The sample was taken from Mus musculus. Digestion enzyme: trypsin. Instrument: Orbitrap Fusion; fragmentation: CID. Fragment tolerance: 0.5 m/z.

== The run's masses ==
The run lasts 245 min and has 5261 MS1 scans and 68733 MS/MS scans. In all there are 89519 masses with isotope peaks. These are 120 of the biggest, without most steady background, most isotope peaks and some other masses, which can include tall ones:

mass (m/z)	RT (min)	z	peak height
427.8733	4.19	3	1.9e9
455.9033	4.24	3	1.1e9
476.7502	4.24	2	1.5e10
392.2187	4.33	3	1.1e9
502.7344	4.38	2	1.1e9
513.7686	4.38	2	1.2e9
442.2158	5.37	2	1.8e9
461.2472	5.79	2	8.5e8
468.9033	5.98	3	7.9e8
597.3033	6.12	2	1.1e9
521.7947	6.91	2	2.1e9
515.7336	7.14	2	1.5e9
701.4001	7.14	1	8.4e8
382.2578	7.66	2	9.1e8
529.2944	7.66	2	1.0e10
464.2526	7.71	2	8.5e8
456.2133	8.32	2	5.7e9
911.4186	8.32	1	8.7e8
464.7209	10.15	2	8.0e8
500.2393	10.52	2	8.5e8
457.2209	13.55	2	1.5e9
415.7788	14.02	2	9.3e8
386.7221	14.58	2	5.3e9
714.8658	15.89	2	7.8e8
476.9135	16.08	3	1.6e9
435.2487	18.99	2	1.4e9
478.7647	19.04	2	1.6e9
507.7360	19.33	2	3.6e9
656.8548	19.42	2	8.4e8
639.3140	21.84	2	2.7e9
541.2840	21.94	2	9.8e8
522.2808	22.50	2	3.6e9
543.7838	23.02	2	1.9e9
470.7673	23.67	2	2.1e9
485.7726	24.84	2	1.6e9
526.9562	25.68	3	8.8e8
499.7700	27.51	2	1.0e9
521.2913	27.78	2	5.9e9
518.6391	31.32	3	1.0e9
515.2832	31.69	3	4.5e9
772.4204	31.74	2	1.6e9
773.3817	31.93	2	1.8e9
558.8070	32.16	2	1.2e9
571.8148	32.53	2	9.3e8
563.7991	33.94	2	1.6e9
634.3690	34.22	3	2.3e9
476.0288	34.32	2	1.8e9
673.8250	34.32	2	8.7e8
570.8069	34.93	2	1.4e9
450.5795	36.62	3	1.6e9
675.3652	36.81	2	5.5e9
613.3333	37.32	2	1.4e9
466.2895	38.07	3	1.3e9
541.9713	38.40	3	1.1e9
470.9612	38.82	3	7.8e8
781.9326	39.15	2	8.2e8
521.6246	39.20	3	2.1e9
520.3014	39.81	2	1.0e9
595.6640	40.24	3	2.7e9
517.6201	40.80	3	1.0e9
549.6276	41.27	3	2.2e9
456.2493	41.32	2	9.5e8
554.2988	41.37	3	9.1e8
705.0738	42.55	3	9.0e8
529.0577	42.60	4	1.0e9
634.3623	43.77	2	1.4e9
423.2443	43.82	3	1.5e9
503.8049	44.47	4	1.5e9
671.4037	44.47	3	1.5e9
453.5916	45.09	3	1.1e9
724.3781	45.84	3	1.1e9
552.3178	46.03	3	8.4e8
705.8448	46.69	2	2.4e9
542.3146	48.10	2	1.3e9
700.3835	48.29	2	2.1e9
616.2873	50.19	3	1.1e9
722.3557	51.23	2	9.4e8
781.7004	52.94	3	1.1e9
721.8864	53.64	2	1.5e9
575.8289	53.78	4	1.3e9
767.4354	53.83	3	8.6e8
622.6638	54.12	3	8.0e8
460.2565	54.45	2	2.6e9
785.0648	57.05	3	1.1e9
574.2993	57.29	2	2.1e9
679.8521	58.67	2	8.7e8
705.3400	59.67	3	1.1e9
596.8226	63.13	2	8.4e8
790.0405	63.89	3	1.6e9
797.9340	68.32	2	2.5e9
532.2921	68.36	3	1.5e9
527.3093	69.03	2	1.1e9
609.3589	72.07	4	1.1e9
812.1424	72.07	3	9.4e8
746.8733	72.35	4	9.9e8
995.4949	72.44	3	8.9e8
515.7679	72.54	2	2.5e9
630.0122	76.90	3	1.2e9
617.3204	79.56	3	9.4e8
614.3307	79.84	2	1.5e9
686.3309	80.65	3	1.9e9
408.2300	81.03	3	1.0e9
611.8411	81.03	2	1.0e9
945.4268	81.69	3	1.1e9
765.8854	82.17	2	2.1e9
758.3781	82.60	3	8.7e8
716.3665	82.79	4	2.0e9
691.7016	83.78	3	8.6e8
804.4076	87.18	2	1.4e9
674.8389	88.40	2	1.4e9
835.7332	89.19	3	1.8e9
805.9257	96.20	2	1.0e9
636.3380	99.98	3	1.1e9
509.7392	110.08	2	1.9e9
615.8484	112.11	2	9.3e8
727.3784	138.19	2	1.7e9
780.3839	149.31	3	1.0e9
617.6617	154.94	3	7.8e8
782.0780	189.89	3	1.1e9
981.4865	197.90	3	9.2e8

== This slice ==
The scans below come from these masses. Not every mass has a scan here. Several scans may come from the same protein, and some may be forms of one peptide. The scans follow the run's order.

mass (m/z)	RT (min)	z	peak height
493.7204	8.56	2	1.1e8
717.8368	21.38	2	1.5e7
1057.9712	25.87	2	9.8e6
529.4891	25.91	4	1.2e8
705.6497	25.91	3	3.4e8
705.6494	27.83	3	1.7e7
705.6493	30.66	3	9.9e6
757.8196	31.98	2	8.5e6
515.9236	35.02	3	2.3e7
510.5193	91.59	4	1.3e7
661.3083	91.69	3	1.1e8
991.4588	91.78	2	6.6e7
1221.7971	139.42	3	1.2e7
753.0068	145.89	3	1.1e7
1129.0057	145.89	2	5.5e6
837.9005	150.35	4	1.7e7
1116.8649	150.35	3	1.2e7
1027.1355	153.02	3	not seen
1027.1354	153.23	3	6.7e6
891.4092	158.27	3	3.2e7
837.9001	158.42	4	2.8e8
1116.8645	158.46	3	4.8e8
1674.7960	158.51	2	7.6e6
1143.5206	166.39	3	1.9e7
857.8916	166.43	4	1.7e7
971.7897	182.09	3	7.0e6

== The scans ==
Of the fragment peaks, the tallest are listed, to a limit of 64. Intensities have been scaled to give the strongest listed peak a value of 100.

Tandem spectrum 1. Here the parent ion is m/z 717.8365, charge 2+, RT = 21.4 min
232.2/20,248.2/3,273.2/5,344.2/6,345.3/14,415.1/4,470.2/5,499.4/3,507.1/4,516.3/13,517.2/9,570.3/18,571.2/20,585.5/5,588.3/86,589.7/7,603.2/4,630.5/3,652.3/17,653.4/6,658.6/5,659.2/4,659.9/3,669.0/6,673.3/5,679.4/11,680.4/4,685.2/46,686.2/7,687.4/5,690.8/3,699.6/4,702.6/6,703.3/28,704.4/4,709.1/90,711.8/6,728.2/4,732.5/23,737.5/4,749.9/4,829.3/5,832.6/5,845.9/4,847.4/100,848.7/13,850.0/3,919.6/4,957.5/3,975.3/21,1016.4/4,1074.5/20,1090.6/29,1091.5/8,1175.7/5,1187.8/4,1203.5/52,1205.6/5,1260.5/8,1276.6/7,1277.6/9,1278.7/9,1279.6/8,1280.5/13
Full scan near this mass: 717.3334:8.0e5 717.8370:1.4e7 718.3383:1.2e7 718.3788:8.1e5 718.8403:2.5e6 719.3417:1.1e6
Shortlist:
#1 [+229.1629]-DGNSEDQVEGR, 99%
Source protein: Protein phosphatase 1 regulatory subunit 1B (Ppp1r1b, Q60829)
Fragment ions:
  232.2 y2 +GR
  588.3 y5 +QVE
  703.3 y6 +D
  1090.6 y10
  345.3 b1 +[+229.1629]-D
  516.3 b3 +GN
  603.2 b4 +S
  732.5 b5 +E
  847.4 b6 +D
  975.3 b7 +Q
  1074.5 b8 +V
  1203.5 b9 +E
  1260.5 b10 +G
  344.2 y3-NH3
  570.3 y5-H2O
  571.2 y5-NH3
  1016.4 y9-NH3
  499.4 b3-NH3
  829.3 b6-H2O
  957.5 b7-H2O
  709.1 parent-H2O²⁺
  1091.5 y10 M+1

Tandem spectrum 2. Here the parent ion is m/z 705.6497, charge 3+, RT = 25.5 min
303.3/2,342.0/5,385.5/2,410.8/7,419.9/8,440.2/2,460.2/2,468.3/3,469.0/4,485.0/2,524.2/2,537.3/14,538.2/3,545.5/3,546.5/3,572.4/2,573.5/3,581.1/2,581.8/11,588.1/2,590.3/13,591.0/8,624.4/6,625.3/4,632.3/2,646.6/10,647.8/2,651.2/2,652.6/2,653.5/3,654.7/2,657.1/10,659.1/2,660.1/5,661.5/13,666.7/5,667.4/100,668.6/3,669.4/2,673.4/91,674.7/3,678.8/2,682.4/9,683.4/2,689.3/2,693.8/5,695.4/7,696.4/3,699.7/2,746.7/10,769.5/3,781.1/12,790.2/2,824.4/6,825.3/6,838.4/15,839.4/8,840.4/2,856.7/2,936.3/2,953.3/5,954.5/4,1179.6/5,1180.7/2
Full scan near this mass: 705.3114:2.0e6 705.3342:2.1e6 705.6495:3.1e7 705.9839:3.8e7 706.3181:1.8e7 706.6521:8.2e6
Shortlist:
#1 [+229.1629]-VSEHSS[+79.9663]PEEEASPHQR, 95%
Source protein: Protein phosphatase 1 regulatory subunit 1B (Ppp1r1b, Q60829)
Fragment ions:
  440.2 y3 +HQR
  537.3 y4 +P
  624.4 y5 +S
  695.4 y6 +A
  824.4 y7 +E
  1179.6 y10 +PEE
  590.3 y10²⁺
  545.5 b3 +[+229.1629]-VSE
  682.4 b4 +H
  769.5 b5 +S
  581.8 b8²⁺ +S[+79.9663]PE
  646.6 b9²⁺ +E
  746.7 b11²⁺ +EA
  419.9 b6-H3PO4²⁺
  781.1 b12-H2O²⁺
  838.4 b13²⁺ or b6-H3PO4
  673.4 parent-H3PO4³⁺
  538.2 y4 M+1
  683.4 b4 M+1
  696.4 y6 M+1
  1180.7 y10 M+1

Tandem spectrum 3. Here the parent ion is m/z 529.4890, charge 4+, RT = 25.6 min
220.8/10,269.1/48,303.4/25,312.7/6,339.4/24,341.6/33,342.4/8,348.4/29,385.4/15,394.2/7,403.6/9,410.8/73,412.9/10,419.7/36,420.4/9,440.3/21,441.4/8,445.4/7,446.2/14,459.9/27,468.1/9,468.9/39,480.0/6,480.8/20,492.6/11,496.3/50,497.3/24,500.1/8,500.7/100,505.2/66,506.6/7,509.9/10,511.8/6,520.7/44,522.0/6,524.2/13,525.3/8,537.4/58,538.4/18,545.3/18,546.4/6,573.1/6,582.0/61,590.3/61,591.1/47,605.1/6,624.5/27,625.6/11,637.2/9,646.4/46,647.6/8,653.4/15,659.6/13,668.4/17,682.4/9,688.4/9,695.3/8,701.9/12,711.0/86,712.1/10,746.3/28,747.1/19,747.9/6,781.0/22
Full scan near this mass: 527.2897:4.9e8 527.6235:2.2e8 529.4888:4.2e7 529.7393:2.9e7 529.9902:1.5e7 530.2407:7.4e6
The same neutral mass as scan 2, at another charge and at about the same time. The peaks in common include that scan's b4, b8²⁺, b9²⁺, y3, y4, y5, y6 and y10²⁺.
Shortlist:
#1 [+229.1629]-VSEHSS[+79.9663]PEEEASPHQR, 90%
#2 [+229.1629]-VSEHS[+79.9663]SPEEEASPHQR, 10%
Same sequence; the site is what is uncertain.
Source protein: Protein phosphatase 1 regulatory subunit 1B (Ppp1r1b, Q60829)
Fragment ions under the best match:
  303.4 y2 +QR
  440.3 y3 +H
  537.4 y4 +P
  624.5 y5 +S
  695.3 y6 +A
  412.9 y7²⁺ +E
  590.3 y10²⁺ +PEE
  394.2 y10³⁺
  545.3 b3 +[+229.1629]-VSE
  682.4 b4 +H
  385.4 b5²⁺ +S
  582.0 b8²⁺ +S[+79.9663]PE
  646.4 b9²⁺ +E
  711.0 b10²⁺ +E
  605.1 b14³⁺
  505.2 parent-H3PO4⁴⁺
  441.4 y3 M+1
  538.4 y4 M+1
  546.4 b3 M+1
  625.6 y5 M+1

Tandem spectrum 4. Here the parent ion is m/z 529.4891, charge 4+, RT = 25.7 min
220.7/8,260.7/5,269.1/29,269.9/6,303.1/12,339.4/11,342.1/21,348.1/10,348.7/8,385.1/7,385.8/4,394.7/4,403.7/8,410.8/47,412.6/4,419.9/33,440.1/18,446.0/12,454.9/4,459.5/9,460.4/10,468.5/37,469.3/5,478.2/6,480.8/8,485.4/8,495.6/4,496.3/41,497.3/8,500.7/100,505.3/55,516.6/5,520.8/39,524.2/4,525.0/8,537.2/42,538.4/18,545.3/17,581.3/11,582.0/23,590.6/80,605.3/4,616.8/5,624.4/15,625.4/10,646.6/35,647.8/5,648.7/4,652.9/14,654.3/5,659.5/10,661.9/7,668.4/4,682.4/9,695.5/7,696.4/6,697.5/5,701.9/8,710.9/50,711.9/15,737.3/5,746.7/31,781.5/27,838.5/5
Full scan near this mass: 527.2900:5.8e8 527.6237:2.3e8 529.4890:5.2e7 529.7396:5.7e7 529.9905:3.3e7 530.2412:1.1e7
The same neutral mass as scan 2, in a different charge state and at about the same time. The peaks in common include that scan's b8²⁺, b9²⁺, b11²⁺, y3, y4, y5, y6 and y10²⁺.
Shortlist:
#1 [+229.1629]-VSEHSS[+79.9663]PEEEASPHQR, 95%
#2 [+229.1629]-VSEHS[+79.9663]SPEEEASPHQR, 5%
Same sequence; the site is what is uncertain.
Source protein: Protein phosphatase 1 regulatory subunit 1B (Ppp1r1b, Q60829)
Fragment ions under the best match:
  303.1 y2 +QR
  440.1 y3 +H
  220.7 y3²⁺
  537.2 y4 +P
  269.1 y4²⁺
  624.4 y5 +S
  695.5 y6 +A
  348.1 y6²⁺
  590.6 y10²⁺
  545.3 b3 +[+229.1629]-VSE
  682.4 b4 +H
  582.0 b8²⁺
  646.6 b9²⁺ +E
  710.9 b10²⁺ +E
  746.7 b11²⁺ +A
  668.4 y12-H3PO4²⁺
  419.9 b6-H3PO4²⁺
  661.9 b10-H3PO4²⁺
  505.3 parent-H3PO4⁴⁺
  525.0 parent-H2O⁴⁺
  538.4 y4 M+1

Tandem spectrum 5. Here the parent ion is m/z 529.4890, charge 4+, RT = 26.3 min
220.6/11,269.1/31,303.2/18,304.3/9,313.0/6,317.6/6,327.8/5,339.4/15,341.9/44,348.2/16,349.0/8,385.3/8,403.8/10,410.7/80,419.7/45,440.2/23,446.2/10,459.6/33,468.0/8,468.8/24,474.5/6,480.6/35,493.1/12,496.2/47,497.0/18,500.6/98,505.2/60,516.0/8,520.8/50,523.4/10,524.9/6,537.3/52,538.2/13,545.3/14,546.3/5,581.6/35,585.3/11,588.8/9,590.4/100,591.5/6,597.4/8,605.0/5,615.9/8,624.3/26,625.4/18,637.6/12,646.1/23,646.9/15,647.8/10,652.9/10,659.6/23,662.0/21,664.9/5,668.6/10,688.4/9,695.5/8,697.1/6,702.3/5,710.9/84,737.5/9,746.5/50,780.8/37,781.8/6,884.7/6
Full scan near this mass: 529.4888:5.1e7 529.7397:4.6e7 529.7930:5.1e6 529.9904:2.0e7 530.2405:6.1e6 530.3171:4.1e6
Same precursor as scan 3. The peaks in common include that scan's b9²⁺, b10²⁺, y2, y3, y4, y5, y6 and y10²⁺.
Shortlist:
#1 [+229.1629]-VSEHSS[+79.9663]PEEEASPHQR, 90%
#2 [+229.1629]-VSEHS[+79.9663]SPEEEASPHQR, 10%
Same sequence; the site is what is uncertain.
Source protein: Protein phosphatase 1 regulatory subunit 1B (Ppp1r1b, Q60829)
Fragment ions under the best match:
  303.2 y2 +QR
  440.2 y3 +H
  220.6 y3²⁺
  537.3 y4 +P
  624.3 y5 +S
  695.5 y6 +A
  348.2 y6²⁺
  590.4 y10²⁺
  545.3 b3 +[+229.1629]-VSE
  341.9 b4²⁺ +H
  385.3 b5²⁺ +S
  646.1 b9²⁺
  710.9 b10²⁺ +E
  746.5 b11²⁺ +A
  664.9 y11-H2O²⁺
  668.6 y12-H3PO4²⁺
  419.7 b6-H3PO4²⁺
  597.4 b9-H3PO4²⁺
  662.0 b10-H3PO4²⁺
  505.2 parent-H3PO4⁴⁺
  538.2 y4 M+1
  546.3 b3 M+1

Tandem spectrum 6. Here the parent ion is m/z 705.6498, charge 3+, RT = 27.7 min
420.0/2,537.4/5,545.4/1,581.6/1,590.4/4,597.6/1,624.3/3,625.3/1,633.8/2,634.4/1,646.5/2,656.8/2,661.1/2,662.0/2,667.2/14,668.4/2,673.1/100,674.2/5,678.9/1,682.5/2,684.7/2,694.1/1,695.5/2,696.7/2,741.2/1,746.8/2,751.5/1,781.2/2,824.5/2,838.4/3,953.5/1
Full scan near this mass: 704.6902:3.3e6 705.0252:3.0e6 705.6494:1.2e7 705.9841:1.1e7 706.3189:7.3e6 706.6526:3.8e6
Shortlist:
#1 [+229.1629]-VSEHSS[+79.9663]PEEEASPHQR, 50%
#2 [+229.1629]-VSEHS[+79.9663]SPEEEASPHQR, 45%
Same sequence; the site is what is uncertain.
Source protein: Protein phosphatase 1 regulatory subunit 1B (Ppp1r1b, Q60829)
Fragment ions under the best match:
  537.4 y4
  624.3 y5 +S
  695.5 y6 +A
  590.4 y10²⁺
  746.8 b11²⁺
  420.0 b6-H3PO4²⁺
  673.1 parent-H3PO4³⁺
  625.3 y5 M+1

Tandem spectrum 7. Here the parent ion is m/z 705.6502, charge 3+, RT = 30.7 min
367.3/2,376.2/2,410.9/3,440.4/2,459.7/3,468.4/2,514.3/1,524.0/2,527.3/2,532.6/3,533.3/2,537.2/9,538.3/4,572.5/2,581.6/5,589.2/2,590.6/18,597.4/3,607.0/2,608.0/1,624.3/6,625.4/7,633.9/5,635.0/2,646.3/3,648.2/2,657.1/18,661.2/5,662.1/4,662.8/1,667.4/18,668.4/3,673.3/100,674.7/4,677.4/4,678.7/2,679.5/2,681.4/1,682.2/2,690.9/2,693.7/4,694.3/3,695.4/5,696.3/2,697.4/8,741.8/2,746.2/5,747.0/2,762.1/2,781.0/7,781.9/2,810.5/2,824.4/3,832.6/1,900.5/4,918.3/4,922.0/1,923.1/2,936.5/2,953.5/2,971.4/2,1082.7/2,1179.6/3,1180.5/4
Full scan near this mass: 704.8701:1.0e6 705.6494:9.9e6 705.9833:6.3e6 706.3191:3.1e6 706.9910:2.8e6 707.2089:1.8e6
Same neutral mass as scan 4, in a different charge state, but 5 min later. A modification may sit on another residue here, which would move the fragments between the two sites. The peaks in common include scan 4's b9²⁺, y4, y5, y6 and y10²⁺.
Shortlist:
#1 [+229.1629]-VS[+79.9663]EHSSPEEEASPHQR, 55%
#2 [+229.1629]-VSEHS[+79.9663]SPEEEASPHQR, 30%
#3 [+229.1629]-VSEHSS[+79.9663]PEEEASPHQR, 10%
Same sequence; the site is what is uncertain.
Source protein: Protein phosphatase 1 regulatory subunit 1B (Ppp1r1b, Q60829)
Fragment ions under the best match:
  537.2 y4
  624.3 y5 +S
  695.4 y6 +A
  824.4 y7 +E
  953.5 y8 +E
  1179.6 y10 +PE
  590.6 y10²⁺
  633.9 y11²⁺ +S
  810.5 y14²⁺ +EHS
  646.3 b9²⁺
  918.3 b6-H2O
  697.4 b11-H3PO4²⁺
  673.3 parent-H3PO4³⁺
  538.3 y4 M+1
  696.3 y6 M+1

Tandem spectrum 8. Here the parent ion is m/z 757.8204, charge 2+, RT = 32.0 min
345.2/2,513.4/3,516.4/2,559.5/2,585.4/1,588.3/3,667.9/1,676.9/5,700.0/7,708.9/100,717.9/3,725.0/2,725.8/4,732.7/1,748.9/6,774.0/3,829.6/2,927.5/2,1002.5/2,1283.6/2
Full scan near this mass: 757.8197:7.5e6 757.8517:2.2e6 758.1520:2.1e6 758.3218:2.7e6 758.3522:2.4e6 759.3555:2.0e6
Against scan 1, this peptide measures about 79.97 Da heavier. Recurring here: scan 1's b3 and y5. Moved by the same mass: scan 1's b6 to 927.5, b9 to 1283.6.
Shortlist:
#1 [+229.1629]-DGNS[+79.9663]EDQVEGR, 90%
Source protein: Protein phosphatase 1 regulatory subunit 1B (Ppp1r1b, Q60829)
Fragment ions:
  588.3 y5
  516.4 b3 +[+229.1629]-DGN
  927.5 b6 +S[+79.9663]ED
  1283.6 b9 +QVE
  585.4 b4-H3PO4
  829.6 b6-H3PO4
  708.9 parent-H3PO4²⁺
  748.9 parent-H2O²⁺

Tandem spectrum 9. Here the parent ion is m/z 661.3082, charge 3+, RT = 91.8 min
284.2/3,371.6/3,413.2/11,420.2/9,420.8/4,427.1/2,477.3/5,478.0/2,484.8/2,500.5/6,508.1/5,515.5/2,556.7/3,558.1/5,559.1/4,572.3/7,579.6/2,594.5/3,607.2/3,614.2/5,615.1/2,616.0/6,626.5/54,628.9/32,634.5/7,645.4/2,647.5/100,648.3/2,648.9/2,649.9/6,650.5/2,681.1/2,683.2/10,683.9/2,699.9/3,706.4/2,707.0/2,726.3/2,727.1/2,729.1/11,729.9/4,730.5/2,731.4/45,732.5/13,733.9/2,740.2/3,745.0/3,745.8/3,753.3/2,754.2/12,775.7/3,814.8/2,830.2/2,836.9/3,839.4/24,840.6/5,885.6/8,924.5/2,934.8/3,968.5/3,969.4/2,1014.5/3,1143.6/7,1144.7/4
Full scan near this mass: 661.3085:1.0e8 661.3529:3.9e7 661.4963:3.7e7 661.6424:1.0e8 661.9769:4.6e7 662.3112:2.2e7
Shortlist:
#1 [+229.1629]-ATLSEPGEEPQHPS[+79.9663]PP, 99%
Source protein: Protein phosphatase 1 regulatory subunit 1B (Ppp1r1b, Q60829)
Fragment ions:
  477.3 y4
  614.2 y5 +H
  839.4 y7 +PQ
  420.2 y7²⁺
  968.5 y8 +E
  484.8 y8²⁺
  626.5 y11²⁺ +PGE
  731.4 b5
  1014.5 b8 +PGE
  1143.6 b9 +E
  572.3 b9²⁺
  500.5 y9-H3PO4²⁺
  628.9 parent-H3PO4³⁺
  615.1 y5 M+1
  732.5 b5 M+1
  840.6 y7 M+1
  969.4 y8 M+1
  1144.7 b9 M+1

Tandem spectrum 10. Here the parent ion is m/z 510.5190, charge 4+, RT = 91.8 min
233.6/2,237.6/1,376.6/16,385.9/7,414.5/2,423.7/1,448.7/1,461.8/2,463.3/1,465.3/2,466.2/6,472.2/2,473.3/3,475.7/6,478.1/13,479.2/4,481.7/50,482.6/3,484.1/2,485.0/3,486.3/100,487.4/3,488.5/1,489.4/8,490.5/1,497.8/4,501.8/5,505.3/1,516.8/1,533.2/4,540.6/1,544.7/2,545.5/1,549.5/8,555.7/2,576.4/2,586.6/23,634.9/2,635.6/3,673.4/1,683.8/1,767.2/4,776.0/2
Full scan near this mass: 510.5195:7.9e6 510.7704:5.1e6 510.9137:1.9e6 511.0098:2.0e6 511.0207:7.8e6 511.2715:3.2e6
Shortlist:
#1 [+229.1629]-RPNPC[+57.0215]AYT[+79.9663]PPSLK[+229.1629], 98%
Source protein: Protein phosphatase 1 regulatory subunit 1B (Ppp1r1b, Q60829)
Fragment ions:
  489.4 y2 +LK[+229.1629]
  776.0 b11²⁺
  466.2 b2-NH3
  586.6 b8-H3PO4²⁺
  634.9 b9-H3PO4²⁺
  376.6 y1 or y5-H2O²⁺
  486.3 parent-H3PO4⁴⁺
  490.5 y2 M+1

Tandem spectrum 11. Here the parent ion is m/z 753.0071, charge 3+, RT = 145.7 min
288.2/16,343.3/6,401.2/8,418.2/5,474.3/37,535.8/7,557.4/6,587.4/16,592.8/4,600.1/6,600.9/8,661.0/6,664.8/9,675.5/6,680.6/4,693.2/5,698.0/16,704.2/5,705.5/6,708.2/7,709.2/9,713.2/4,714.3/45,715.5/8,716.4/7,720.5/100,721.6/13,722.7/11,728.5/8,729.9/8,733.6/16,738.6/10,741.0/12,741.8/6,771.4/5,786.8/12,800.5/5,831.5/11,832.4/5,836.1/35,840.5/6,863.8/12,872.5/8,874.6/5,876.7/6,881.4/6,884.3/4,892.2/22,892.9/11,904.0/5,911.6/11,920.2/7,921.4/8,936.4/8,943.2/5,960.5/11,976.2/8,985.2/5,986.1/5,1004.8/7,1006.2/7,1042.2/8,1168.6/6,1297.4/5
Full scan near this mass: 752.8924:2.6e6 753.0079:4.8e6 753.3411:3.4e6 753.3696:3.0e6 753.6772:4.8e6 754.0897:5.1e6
Shortlist:
#1 [+229.1629]-LSENQAS[+79.9663]EEEDELGELR, 95%
Source protein: Protein phosphatase 1 regulatory subunit 1B (Ppp1r1b, Q60829)
Fragment ions:
  288.2 y2 +LR
  474.3 y4 +GE
  587.4 y5 +L
  831.5 y7 +DE
  960.5 y8 +E
  343.3 b1 +[+229.1629]-L
  401.2 b5²⁺
  872.5 b6 +A
  1168.6 b8 +S[+79.9663]E
  1297.4 b9 +E
  714.3 b10²⁺ +E
  771.4 b11²⁺ +D
  836.1 b12²⁺ +E
  892.2 b13²⁺ +L
  1042.2 b16²⁺ +GEL
  535.8 b8-H3PO4²⁺
  664.8 b10-H3PO4²⁺
  786.8 b12-H3PO4²⁺
  936.4 b15-H3PO4²⁺
  720.5 parent-H3PO4³⁺
  832.4 y7 M+1

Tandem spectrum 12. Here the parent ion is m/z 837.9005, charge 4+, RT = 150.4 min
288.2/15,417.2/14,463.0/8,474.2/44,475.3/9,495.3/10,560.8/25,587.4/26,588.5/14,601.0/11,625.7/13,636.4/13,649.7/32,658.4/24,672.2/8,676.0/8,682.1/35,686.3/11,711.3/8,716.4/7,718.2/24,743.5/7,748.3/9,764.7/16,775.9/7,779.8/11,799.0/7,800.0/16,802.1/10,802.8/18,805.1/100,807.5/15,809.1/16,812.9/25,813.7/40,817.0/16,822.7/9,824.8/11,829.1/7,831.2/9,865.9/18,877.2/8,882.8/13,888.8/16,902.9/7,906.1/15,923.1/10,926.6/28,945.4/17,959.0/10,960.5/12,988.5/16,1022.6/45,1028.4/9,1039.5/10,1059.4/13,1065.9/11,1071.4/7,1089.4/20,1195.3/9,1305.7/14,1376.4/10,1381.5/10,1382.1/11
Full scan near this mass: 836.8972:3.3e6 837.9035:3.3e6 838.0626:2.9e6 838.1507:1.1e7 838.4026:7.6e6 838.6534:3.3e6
Shortlist:
#1 [+229.1629]-AVQHLQTISNLS[+79.9663]ENQASEEEDELGELR, 40%
#2 [+229.1629]-AVQHLQT[+79.9663]ISNLSENQASEEEDELGELR, 30%
#3 [+229.1629]-AVQHLQTIS[+79.9663]NLSENQASEEEDELGELR, 25%
Same sequence; the site is what is uncertain.
Source protein: Protein phosphatase 1 regulatory subunit 1B (Ppp1r1b, Q60829)
Fragment ions under the best match:
  288.2 y2 +LR
  417.2 y3 +E
  474.2 y4 +G
  587.4 y5 +L
  716.4 y6 +E
  960.5 y8 +ED
  1089.4 y9 +E
  1305.7 y11 +SE
  560.8 b8²⁺
  865.9 b13²⁺
  923.1 b14²⁺ +N
  1022.6 b16²⁺ +QA
  1195.3 b19²⁺ +SEE
  1382.1 b22²⁺ +EDE
  817.0 b13-H3PO4²⁺
  1065.9 b17²⁺ or y19-H3PO4²⁺
  813.7 parent-H3PO4⁴⁺
  475.3 y4 M+1

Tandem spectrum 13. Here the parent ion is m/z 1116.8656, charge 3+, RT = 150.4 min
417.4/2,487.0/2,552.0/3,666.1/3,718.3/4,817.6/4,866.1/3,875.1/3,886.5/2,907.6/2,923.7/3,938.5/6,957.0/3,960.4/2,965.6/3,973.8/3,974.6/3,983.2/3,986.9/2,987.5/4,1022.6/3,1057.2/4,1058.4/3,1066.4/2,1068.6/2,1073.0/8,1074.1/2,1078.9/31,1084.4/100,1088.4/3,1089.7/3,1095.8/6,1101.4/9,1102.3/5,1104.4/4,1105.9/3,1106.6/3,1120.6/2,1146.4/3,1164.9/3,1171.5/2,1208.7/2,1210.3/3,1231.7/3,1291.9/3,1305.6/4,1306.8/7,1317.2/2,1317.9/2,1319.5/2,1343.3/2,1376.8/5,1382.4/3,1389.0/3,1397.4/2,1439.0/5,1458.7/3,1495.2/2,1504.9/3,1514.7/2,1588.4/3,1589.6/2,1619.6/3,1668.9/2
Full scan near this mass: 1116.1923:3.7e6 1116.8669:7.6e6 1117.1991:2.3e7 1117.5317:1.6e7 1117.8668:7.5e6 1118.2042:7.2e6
Shortlist:
#1 [+229.1629]-AVQHLQTISNLS[+79.9663]ENQASEEEDELGELR, 50%
#2 [+229.1629]-AVQHLQTIS[+79.9663]NLSENQASEEEDELGELR, 40%
#3 [+229.1629]-AVQHLQT[+79.9663]ISNLSENQASEEEDELGELR, 5%
Same sequence; the site is what is uncertain.
Source protein: Protein phosphatase 1 regulatory subunit 1B (Ppp1r1b, Q60829)
Fragment ions under the best match:
  417.4 y3 +ELR
  960.4 y8
  1089.7 y9 +E
  1305.6 y11 +SE
  1376.8 y12 +A
  1171.5 y20²⁺
  1120.6 b8
  1317.2 b21²⁺
  965.6 y17-H3PO4²⁺
  973.8 b16-H3PO4²⁺
  1146.4 b19-H3PO4²⁺
  1084.4 parent-H3PO4³⁺

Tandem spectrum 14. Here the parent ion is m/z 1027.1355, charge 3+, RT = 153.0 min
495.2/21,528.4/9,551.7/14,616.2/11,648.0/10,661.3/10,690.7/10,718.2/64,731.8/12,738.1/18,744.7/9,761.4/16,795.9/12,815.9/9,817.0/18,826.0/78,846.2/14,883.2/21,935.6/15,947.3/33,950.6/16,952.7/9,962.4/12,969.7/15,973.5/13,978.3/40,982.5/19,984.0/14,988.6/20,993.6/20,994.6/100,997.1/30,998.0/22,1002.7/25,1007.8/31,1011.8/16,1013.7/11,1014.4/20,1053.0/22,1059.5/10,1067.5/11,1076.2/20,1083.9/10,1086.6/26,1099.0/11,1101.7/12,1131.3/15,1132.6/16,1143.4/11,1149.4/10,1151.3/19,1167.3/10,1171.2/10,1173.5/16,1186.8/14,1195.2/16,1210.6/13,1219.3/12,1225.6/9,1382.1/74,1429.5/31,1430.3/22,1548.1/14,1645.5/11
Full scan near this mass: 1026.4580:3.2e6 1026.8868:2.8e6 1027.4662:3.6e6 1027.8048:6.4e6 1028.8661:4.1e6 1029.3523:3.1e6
Shortlist:
#1 [+229.1629]-AVQHLQTISNLSENQAS[+79.9663]EEEDELGE, 99%
Source protein: Protein phosphatase 1 regulatory subunit 1B (Ppp1r1b, Q60829)
Fragment ions:
  1429.5 y12
  1645.5 y14 +SE
  528.4 b3 +[+229.1629]-AVQ
  1007.8 b7
  661.3 b10²⁺ +ISN
  718.2 b11²⁺ +L
  826.0 b13²⁺ +SE
  883.2 b14²⁺ +N
  947.3 b15²⁺ +Q
  982.5 b16²⁺ +A
  1195.2 b19²⁺ +S[+79.9663]EE
  1382.1 b22²⁺ +EDE
  817.0 b13-H2O²⁺
  973.5 b16-H2O²⁺
  1210.6 b20-H3PO4²⁺
  761.4 b12²⁺ or b5-NH3
  994.6 parent-H3PO4³⁺
  1430.3 y12 M+1

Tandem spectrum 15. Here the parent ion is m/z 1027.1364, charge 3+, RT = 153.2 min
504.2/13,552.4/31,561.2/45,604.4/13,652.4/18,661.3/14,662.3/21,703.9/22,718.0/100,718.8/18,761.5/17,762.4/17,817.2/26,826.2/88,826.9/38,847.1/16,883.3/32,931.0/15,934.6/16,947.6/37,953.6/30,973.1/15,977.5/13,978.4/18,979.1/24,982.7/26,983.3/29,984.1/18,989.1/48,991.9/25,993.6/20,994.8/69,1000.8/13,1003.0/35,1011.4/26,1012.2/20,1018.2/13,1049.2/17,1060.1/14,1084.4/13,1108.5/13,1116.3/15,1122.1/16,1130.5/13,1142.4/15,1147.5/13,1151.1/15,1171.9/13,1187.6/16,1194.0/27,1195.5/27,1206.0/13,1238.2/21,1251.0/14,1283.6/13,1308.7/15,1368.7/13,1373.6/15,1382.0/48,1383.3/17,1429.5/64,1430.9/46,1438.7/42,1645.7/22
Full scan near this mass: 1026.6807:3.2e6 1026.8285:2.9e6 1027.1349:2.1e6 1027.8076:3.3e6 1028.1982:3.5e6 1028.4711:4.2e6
The same precursor as scan 14 and at about the same time. Recurring here: that scan's b11²⁺, b13²⁺, b14²⁺, b16²⁺, b19²⁺, b22²⁺, y12 and y14.
Shortlist:
#1 [+229.1629]-AVQHLQTISNLSENQAS[+79.9663]EEEDELGE, 99%
Source protein: Protein phosphatase 1 regulatory subunit 1B (Ppp1r1b, Q60829)
Fragment ions:
  1116.3 y9
  1187.6 y10 +A
  1429.5 y12 +NQ
  1645.7 y14 +SE
  504.2 b7²⁺
  561.2 b8²⁺ +I
  604.4 b9²⁺ +S
  661.3 b10²⁺ +N
  718.0 b11²⁺ +L
  826.2 b13²⁺ +SE
  883.3 b14²⁺ +N
  982.7 b16²⁺ +QA
  1130.5 b18²⁺ +S[+79.9663]E
  1195.5 b19²⁺ +E
  1382.0 b22²⁺ +EDE
  1438.7 b23²⁺ +L
  761.5 b12²⁺ or b5-NH3
  994.8 parent-H3PO4³⁺

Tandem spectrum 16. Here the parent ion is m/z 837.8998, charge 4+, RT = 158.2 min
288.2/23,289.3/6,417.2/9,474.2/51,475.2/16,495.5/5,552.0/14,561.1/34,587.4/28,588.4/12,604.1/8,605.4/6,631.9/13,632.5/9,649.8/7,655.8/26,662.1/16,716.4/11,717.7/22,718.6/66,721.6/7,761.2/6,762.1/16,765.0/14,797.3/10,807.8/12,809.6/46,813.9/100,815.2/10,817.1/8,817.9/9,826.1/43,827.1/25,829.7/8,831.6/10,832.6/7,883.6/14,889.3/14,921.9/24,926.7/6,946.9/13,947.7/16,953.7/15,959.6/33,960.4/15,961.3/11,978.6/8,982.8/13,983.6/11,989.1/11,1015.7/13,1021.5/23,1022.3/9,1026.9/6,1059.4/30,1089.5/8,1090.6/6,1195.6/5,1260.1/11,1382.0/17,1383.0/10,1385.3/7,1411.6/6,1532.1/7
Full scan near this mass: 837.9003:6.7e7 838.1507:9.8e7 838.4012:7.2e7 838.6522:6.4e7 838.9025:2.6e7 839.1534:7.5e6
Against scan 15, the neutral mass is about 269.18 Da heavier. Recurring here: that scan's b8²⁺, b13²⁺, b16²⁺ and b22²⁺. Moved by the same mass: scan 15's y9 to 1385.3 (y11 here).
Shortlist:
#1 [+229.1629]-AVQHLQTISNLSENQAS[+79.9663]EEEDELGELR, 95%
Source protein: Protein phosphatase 1 regulatory subunit 1B (Ppp1r1b, Q60829)
Fragment ions:
  288.2 y2 +LR
  417.2 y3 +E
  474.2 y4 +G
  587.4 y5 +L
  716.4 y6 +E
  831.6 y7 +D
  1089.5 y9 +EE
  1385.3 y11 +S[+79.9663]E
  1411.6 y24²⁺
  561.1 b8²⁺
  826.1 b13²⁺
  946.9 b15²⁺ +NQ
  982.8 b16²⁺ +A
  1382.0 b22²⁺
  817.1 b13-H2O²⁺
  813.9 parent-H3PO4⁴⁺
  475.2 y4 M+1
  588.4 y5 M+1
  1090.6 y9 M+1

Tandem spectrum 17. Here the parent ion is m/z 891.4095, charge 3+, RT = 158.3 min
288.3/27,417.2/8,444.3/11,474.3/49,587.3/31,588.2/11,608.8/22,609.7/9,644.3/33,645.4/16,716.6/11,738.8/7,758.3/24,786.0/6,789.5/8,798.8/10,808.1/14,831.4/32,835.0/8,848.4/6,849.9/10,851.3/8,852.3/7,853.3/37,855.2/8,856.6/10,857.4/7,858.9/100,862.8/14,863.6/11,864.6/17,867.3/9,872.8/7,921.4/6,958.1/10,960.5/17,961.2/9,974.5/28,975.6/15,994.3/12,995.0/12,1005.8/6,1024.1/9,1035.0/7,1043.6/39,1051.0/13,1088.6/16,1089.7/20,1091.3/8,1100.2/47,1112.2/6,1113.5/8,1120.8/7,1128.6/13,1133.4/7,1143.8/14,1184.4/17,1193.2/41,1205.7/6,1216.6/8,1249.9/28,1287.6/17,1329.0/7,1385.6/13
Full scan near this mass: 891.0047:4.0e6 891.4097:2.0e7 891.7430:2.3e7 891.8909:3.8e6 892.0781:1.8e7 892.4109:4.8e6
Relative to scan 11, the neutral mass is about 415.21 Da heavier. Recurring here: that scan's y2, y4, y5, y7 and y8. Shifted by that mass, divided by the ion's charge: scan 11's b1 to 758.3 (b5 here), b5²⁺ to 608.8 (b9²⁺ here), b10²⁺ to 921.4 (b14²⁺ here), b12²⁺ to 1043.6 (b16²⁺ here), b13²⁺ to 1100.2 (b17²⁺ here).
Shortlist:
#1 [+229.1629]-TISNLSENQAS[+79.9663]EEEDELGELR, 99%
Source protein: Protein phosphatase 1 regulatory subunit 1B (Ppp1r1b, Q60829)
Fragment ions:
  288.3 y2 +LR
  417.2 y3 +E
  474.3 y4 +G
  587.3 y5 +L
  831.4 y7 +DE
  960.5 y8 +E
  1385.6 y11 +S[+79.9663]EE
  849.9 y14²⁺ +NQA
  958.1 y16²⁺ +SE
  444.3 b2 +[+229.1629]-TI
  758.3 b5 +SNL
  974.5 b7 +SE
  1088.6 b8 +N
  1216.6 b9 +Q
  608.8 b9²⁺
  644.3 b10²⁺ +A
  921.4 b14²⁺
  1043.6 b16²⁺ +DE
  1100.2 b17²⁺ +L
  1128.6 b18²⁺ +G
  1193.2 b19²⁺ +E
  1249.9 b20²⁺ +L
  808.1 b13-H3PO4²⁺
  994.3 b16-H3PO4²⁺
  1051.0 b17-H3PO4²⁺
  1287.6 b10 or y11-H3PO4
  858.9 parent-H3PO4³⁺
  588.2 y5 M+1
  975.6 b7 M+1

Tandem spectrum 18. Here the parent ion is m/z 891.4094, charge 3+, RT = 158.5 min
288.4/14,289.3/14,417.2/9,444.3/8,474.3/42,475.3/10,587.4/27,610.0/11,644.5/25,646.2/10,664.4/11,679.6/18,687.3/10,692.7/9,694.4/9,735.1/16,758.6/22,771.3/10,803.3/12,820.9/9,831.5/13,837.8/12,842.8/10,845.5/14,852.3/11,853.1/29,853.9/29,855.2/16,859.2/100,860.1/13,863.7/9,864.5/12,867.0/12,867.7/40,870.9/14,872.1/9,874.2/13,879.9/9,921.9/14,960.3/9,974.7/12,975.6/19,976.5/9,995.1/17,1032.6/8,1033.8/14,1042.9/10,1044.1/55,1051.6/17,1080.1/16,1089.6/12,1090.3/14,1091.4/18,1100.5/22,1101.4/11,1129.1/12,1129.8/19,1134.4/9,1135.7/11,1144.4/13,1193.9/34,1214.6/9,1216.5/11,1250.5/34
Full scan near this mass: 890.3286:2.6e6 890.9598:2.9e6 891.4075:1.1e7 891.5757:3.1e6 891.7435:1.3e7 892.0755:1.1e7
Same precursor as scan 17 and at about the same time. Shared peaks include that scan's b2, b5, b7, y3, y4, y5, y7 and y8.
Shortlist:
#1 [+229.1629]-TISNLSENQAS[+79.9663]EEEDELGELR, 99%
Source protein: Protein phosphatase 1 regulatory subunit 1B (Ppp1r1b, Q60829)
Fragment ions:
  417.2 y3 +ELR
  474.3 y4 +G
  587.4 y5 +L
  831.5 y7 +DE
  960.3 y8 +E
  1089.6 y9 +E
  610.0 y10²⁺ +E
  444.3 b2 +[+229.1629]-TI
  758.6 b5 +SNL
  845.5 b6 +S
  974.7 b7 +E
  644.5 b10²⁺ or y11-H3PO4²⁺
  859.2 parent-H3PO4³⁺
  475.3 y4 M+1

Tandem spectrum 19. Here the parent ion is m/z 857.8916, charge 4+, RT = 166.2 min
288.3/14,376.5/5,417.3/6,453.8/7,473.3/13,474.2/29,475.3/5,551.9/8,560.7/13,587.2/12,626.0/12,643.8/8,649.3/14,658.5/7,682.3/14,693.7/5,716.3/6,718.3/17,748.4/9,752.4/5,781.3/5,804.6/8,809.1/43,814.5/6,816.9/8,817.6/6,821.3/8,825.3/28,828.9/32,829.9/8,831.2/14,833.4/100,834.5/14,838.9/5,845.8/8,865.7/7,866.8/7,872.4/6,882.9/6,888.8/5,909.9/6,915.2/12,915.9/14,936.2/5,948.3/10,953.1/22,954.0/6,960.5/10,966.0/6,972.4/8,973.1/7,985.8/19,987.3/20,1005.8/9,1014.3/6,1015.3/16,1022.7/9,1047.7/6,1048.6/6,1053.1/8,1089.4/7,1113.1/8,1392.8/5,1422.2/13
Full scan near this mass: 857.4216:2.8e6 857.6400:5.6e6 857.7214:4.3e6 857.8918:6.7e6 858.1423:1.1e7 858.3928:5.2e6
Shortlist:
#1 [+229.1629]-AVQHLQTISNLS[+79.9663]ENQAS[+79.9663]EEEDELGELR, 45%
#2 [+229.1629]-AVQHLQTIS[+79.9663]NLSENQAS[+79.9663]EEEDELGELR, 25%
#3 [+229.1629]-AVQHLQT[+79.9663]ISNLSENQAS[+79.9663]EEEDELGELR, 20%
Same sequence; the site is what is uncertain.
Source protein: Protein phosphatase 1 regulatory subunit 1B (Ppp1r1b, Q60829)
Fragment ions under the best match:
  288.3 y2 +LR
  417.3 y3 +E
  474.2 y4 +G
  587.2 y5 +L
  716.3 y6 +E
  831.2 y7 +D
  960.5 y8 +E
  1089.4 y9 +E
  453.8 b6²⁺
  560.7 b8²⁺ +TI
  718.3 b11²⁺ +SNL
  987.3 b15²⁺
  1022.7 b16²⁺ +A
  752.4 b12-H3PO4²⁺
  816.9 b13-H3PO4²⁺
  833.4 parent-H3PO4⁴⁺
  475.3 y4 M+1

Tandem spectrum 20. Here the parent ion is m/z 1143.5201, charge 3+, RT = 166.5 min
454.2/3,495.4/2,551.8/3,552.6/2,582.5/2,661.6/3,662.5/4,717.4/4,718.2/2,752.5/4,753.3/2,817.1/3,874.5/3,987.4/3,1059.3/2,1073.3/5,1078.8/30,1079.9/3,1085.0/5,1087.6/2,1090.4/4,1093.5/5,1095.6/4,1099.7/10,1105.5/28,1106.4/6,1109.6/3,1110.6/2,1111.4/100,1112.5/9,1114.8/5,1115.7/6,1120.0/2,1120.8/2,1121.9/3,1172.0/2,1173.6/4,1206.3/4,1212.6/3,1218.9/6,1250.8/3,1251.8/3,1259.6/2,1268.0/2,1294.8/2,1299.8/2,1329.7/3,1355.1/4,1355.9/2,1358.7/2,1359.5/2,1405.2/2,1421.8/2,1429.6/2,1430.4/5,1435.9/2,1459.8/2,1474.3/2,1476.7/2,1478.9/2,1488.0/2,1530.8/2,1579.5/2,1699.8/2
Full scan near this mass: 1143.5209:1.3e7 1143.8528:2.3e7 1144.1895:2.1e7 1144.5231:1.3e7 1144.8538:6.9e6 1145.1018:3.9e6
Shortlist:
#1 [+229.1629]-AVQHLQTISNLS[+79.9663]ENQAS[+79.9663]EEEDELGELR, 40%
#2 [+229.1629]-AVQHLQT[+79.9663]ISNLSENQAS[+79.9663]EEEDELGELR, 35%
#3 [+229.1629]-AVQHLQTIS[+79.9663]NLSENQAS[+79.9663]EEEDELGELR, 20%
Same sequence; the site is what is uncertain.
Source protein: Protein phosphatase 1 regulatory subunit 1B (Ppp1r1b, Q60829)
Fragment ions under the best match:
  1299.8 b20²⁺
  1421.8 b22²⁺ +DE
  1358.7 y12-H3PO4
  752.5 b12-H3PO4²⁺
  817.1 b13-H3PO4²⁺
  1121.9 b18-H3PO4²⁺
  1250.8 b20-H3PO4²⁺

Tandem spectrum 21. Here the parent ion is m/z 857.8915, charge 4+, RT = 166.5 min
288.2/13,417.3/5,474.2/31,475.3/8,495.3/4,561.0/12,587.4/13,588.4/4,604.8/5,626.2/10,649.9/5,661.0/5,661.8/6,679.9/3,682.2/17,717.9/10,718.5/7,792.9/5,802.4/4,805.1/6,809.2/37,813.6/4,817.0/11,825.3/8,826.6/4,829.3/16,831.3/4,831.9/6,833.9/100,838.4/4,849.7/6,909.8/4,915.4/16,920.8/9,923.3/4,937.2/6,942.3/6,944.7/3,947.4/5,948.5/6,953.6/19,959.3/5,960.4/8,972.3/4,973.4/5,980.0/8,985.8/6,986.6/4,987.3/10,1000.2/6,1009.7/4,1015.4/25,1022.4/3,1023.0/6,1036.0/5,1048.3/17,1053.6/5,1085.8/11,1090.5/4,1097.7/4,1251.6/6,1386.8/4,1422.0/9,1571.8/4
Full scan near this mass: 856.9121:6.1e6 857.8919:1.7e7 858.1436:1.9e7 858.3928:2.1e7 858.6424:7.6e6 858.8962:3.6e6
Compared with scan 16, the neutral mass is about 79.97 Da heavier. Shared peaks include scan 16's b8²⁺, y2, y3, y4, y5 and y7. Moved by the same mass, divided by the ion's charge: scan 16's b22²⁺ to 1422.0.
Shortlist:
#1 [+229.1629]-AVQHLQTISNLS[+79.9663]ENQAS[+79.9663]EEEDELGELR, 80%
#2 [+229.1629]-AVQHLQT[+79.9663]ISNLSENQAS[+79.9663]EEEDELGELR, 10%
#3 [+229.1629]-AVQHLQTIS[+79.9663]NLSENQAS[+79.9663]EEEDELGELR, 5%
Same sequence; the site is what is uncertain.
Source protein: Protein phosphatase 1 regulatory subunit 1B (Ppp1r1b, Q60829)
Fragment ions under the best match:
  288.2 y2 +LR
  417.3 y3 +E
  474.2 y4 +G
  587.4 y5 +L
  831.3 y7 +DE
  960.4 y8 +E
  792.9 y13²⁺
  561.0 b8²⁺
  717.9 b11²⁺ +SNL
  987.3 b15²⁺
  1422.0 b22²⁺
  679.9 y12-H3PO4²⁺
  817.0 b13-H3PO4²⁺
  973.4 b16-H3PO4²⁺
  833.9 parent-H3PO4⁴⁺
  475.3 y4 M+1
  588.4 y5 M+1

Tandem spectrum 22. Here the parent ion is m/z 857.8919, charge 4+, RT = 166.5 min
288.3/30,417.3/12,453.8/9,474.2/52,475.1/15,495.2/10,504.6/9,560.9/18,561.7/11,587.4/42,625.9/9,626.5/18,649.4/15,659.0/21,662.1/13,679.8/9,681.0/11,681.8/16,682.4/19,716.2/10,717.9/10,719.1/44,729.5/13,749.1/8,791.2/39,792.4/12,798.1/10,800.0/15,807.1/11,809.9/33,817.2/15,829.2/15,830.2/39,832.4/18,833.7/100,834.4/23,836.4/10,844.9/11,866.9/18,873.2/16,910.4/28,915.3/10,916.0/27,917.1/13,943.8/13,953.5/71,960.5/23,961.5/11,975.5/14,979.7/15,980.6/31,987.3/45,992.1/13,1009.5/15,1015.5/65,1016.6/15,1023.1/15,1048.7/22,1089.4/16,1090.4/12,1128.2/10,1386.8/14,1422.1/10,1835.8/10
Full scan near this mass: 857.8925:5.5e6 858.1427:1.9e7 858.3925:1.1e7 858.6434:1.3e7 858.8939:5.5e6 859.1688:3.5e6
Compared with scan 16, this peptide measures about 79.97 Da heavier. Recurring here: that scan's b8²⁺, y2, y3, y4, y5, y6 and y9. Moved by the same mass, divided by the ion's charge: that scan's b15²⁺ to 987.3.
Shortlist:
#1 [+229.1629]-AVQHLQTISNLS[+79.9663]ENQAS[+79.9663]EEEDELGELR, 70%
#2 [+229.1629]-AVQHLQTIS[+79.9663]NLSENQAS[+79.9663]EEEDELGELR, 10%
#3 [+229.1629]-AVQHLQT[+79.9663]IS[+79.9663]NLSENQASEEEDELGELR, 10%
#4 [+229.1629]-AVQHLQTIS[+79.9663]NLS[+79.9663]ENQASEEEDELGELR, 5%
Same sequence; the site is what is uncertain.
Source protein: Protein phosphatase 1 regulatory subunit 1B (Ppp1r1b, Q60829)
Fragment ions under the best match:
  288.3 y2 +LR
  417.3 y3 +E
  474.2 y4 +G
  587.4 y5 +L
  716.2 y6 +E
  960.5 y8 +ED
  1089.4 y9 +E
  453.8 b6²⁺
  504.6 b7²⁺ +T
  560.9 b8²⁺ +I
  717.9 b11²⁺ +SNL
  987.3 b15²⁺
  679.8 y12-H3PO4²⁺
  817.2 b13-H3PO4²⁺
  833.7 parent-H3PO4⁴⁺
  475.1 y4 M+1
  961.5 y8 M+1
  1090.4 y9 M+1

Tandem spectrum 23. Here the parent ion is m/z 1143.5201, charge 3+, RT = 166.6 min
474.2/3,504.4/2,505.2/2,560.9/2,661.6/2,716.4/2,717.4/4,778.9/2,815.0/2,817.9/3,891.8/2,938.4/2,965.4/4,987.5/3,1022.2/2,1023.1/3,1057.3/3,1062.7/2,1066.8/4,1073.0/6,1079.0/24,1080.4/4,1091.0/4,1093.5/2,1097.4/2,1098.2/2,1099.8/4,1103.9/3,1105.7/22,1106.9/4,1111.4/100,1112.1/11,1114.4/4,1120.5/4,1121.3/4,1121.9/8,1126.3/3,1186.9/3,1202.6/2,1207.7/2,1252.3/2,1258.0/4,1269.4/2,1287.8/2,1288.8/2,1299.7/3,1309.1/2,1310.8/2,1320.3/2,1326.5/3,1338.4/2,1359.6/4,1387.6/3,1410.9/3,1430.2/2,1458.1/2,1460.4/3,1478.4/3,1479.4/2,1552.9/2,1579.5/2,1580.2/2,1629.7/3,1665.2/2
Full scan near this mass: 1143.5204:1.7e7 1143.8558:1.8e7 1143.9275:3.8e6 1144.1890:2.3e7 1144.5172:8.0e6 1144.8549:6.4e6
Against scan 16, this peptide measures about 79.97 Da heavier. Recurring here: that scan's b8²⁺, y4 and y6.
Shortlist:
#1 [+229.1629]-AVQHLQTISNLS[+79.9663]ENQAS[+79.9663]EEEDELGELR, 70%
#2 [+229.1629]-AVQHLQTIS[+79.9663]NLSENQAS[+79.9663]EEEDELGELR, 15%
#3 [+229.1629]-AVQHLQTIS[+79.9663]NLS[+79.9663]ENQASEEEDELGELR, 10%
Same sequence; the site is what is uncertain.
Source protein: Protein phosphatase 1 regulatory subunit 1B (Ppp1r1b, Q60829)
Fragment ions under the best match:
  474.2 y4
  716.4 y6 +EL
  504.4 b7²⁺
  1120.5 b8 +I
  560.9 b8²⁺
  1207.7 b9 +S
  1299.7 b20²⁺
  1478.4 b23²⁺ +DEL
  1057.3 b17-H3PO4²⁺
  1121.9 b18-H3PO4²⁺
  1105.7 b17²⁺ or y19-H3PO4²⁺

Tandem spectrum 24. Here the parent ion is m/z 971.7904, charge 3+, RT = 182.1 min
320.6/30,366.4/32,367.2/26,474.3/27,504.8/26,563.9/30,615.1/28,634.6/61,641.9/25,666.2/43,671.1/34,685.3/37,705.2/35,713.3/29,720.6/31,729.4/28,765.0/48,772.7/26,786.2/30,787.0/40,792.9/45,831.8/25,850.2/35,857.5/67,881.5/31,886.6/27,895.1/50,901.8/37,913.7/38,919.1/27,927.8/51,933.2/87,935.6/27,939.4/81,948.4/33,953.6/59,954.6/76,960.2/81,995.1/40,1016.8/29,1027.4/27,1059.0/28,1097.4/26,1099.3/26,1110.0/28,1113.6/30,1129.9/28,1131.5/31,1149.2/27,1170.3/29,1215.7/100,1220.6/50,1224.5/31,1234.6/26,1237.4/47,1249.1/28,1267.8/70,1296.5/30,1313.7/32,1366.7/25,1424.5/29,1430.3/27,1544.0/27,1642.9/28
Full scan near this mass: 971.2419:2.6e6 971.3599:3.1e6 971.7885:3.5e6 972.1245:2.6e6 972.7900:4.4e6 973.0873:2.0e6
Against scan 17, this peptide measures about 241.14 Da heavier. Shared peaks include scan 17's y4, y8 and y14²⁺. Moved by the same mass, divided by the ion's charge: scan 17's b2 to 685.3 (b4 here), b7 to 1215.7 (b9 here), b10²⁺ to 765.0 (b12²⁺ here), b17²⁺ to 1220.6 (b19²⁺ here), b18²⁺ to 1249.1 (b20²⁺ here).
Shortlist:
#1 [+229.1629]-LQTISNLSENQAS[+79.9663]EEEDELGELR, 85%
#2 another sequence or form, 15%
Source protein: Protein phosphatase 1 regulatory subunit 1B (Ppp1r1b, Q60829)
Fragment ions:
  474.3 y4
  960.2 y8
  792.9 y13²⁺
  850.2 y14²⁺ +N
  685.3 b4
  886.6 b6 +SN
  1215.7 b9 +LSE
  765.0 b12²⁺ +NQA
  1099.3 b17²⁺
  1220.6 b19²⁺ +EL
  1249.1 b20²⁺ +G
  1313.7 b21²⁺ +E
  939.4 parent-H3PO4³⁺

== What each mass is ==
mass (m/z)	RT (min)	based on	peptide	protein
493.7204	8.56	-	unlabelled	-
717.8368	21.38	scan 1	[+229.1629]-DGNSEDQVEGR	Ppp1r1b
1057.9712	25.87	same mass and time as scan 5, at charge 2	[+229.1629]-VSEHSS[+79.9663]PEEEASPHQR (site uncertain)	Ppp1r1b
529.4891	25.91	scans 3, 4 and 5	[+229.1629]-VSEHSS[+79.9663]PEEEASPHQR (site uncertain)	Ppp1r1b
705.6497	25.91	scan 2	[+229.1629]-VSEHSS[+79.9663]PEEEASPHQR	Ppp1r1b
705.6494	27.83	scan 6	[+229.1629]-VSEHSS[+79.9663]PEEEASPHQR (site uncertain)	Ppp1r1b
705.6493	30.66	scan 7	[+229.1629]-VS[+79.9663]EHSSPEEEASPHQR (site uncertain)	Ppp1r1b
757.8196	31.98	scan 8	[+229.1629]-DGNS[+79.9663]EDQVEGR	Ppp1r1b
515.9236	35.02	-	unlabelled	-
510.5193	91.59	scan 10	[+229.1629]-RPNPC[+57.0215]AYT[+79.9663]PPSLK[+229.1629]	Ppp1r1b
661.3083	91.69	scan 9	[+229.1629]-ATLSEPGEEPQHPS[+79.9663]PP	Ppp1r1b
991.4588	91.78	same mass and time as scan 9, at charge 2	[+229.1629]-ATLSEPGEEPQHPS[+79.9663]PP	Ppp1r1b
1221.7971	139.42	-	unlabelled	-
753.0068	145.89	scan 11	[+229.1629]-LSENQAS[+79.9663]EEEDELGELR	Ppp1r1b
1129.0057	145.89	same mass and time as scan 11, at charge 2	[+229.1629]-LSENQAS[+79.9663]EEEDELGELR	Ppp1r1b
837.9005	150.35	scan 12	[+229.1629]-AVQHLQTISNLS[+79.9663]ENQASEEEDELGELR (site uncertain)	Ppp1r1b
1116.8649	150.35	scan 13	[+229.1629]-AVQHLQTISNLS[+79.9663]ENQASEEEDELGELR (site uncertain)	Ppp1r1b
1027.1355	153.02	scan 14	[+229.1629]-AVQHLQTISNLSENQAS[+79.9663]EEEDELGE	Ppp1r1b
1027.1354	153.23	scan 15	[+229.1629]-AVQHLQTISNLSENQAS[+79.9663]EEEDELGE	Ppp1r1b
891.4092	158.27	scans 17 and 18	[+229.1629]-TISNLSENQAS[+79.9663]EEEDELGELR	Ppp1r1b
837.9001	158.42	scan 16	[+229.1629]-AVQHLQTISNLSENQAS[+79.9663]EEEDELGELR	Ppp1r1b
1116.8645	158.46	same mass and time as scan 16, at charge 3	[+229.1629]-AVQHLQTISNLSENQAS[+79.9663]EEEDELGELR	Ppp1r1b
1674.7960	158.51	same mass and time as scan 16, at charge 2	[+229.1629]-AVQHLQTISNLSENQAS[+79.9663]EEEDELGELR	Ppp1r1b
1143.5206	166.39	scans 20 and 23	[+229.1629]-AVQHLQTISNLS[+79.9663]ENQAS[+79.9663]EEEDELGELR (site uncertain)	Ppp1r1b
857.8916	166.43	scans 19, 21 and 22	[+229.1629]-AVQHLQTISNLS[+79.9663]ENQAS[+79.9663]EEEDELGELR (site uncertain)	Ppp1r1b
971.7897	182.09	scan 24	[+229.1629]-LQTISNLSENQAS[+79.9663]EEEDELGELR	Ppp1r1b

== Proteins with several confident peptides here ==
- Scans 1, 2, 3, 4, 5, 6, 7, 8, 9, 10, 11, 12, 13, 14, 15, 16, 17, 18, 19, 20, 21, 22, 23 and 24: 9 peptides of Protein phosphatase 1 regulatory subunit 1B (Ppp1r1b, Q60829). These scans cover residues 41-56, 68-107 and 168-194 of its 194 residues.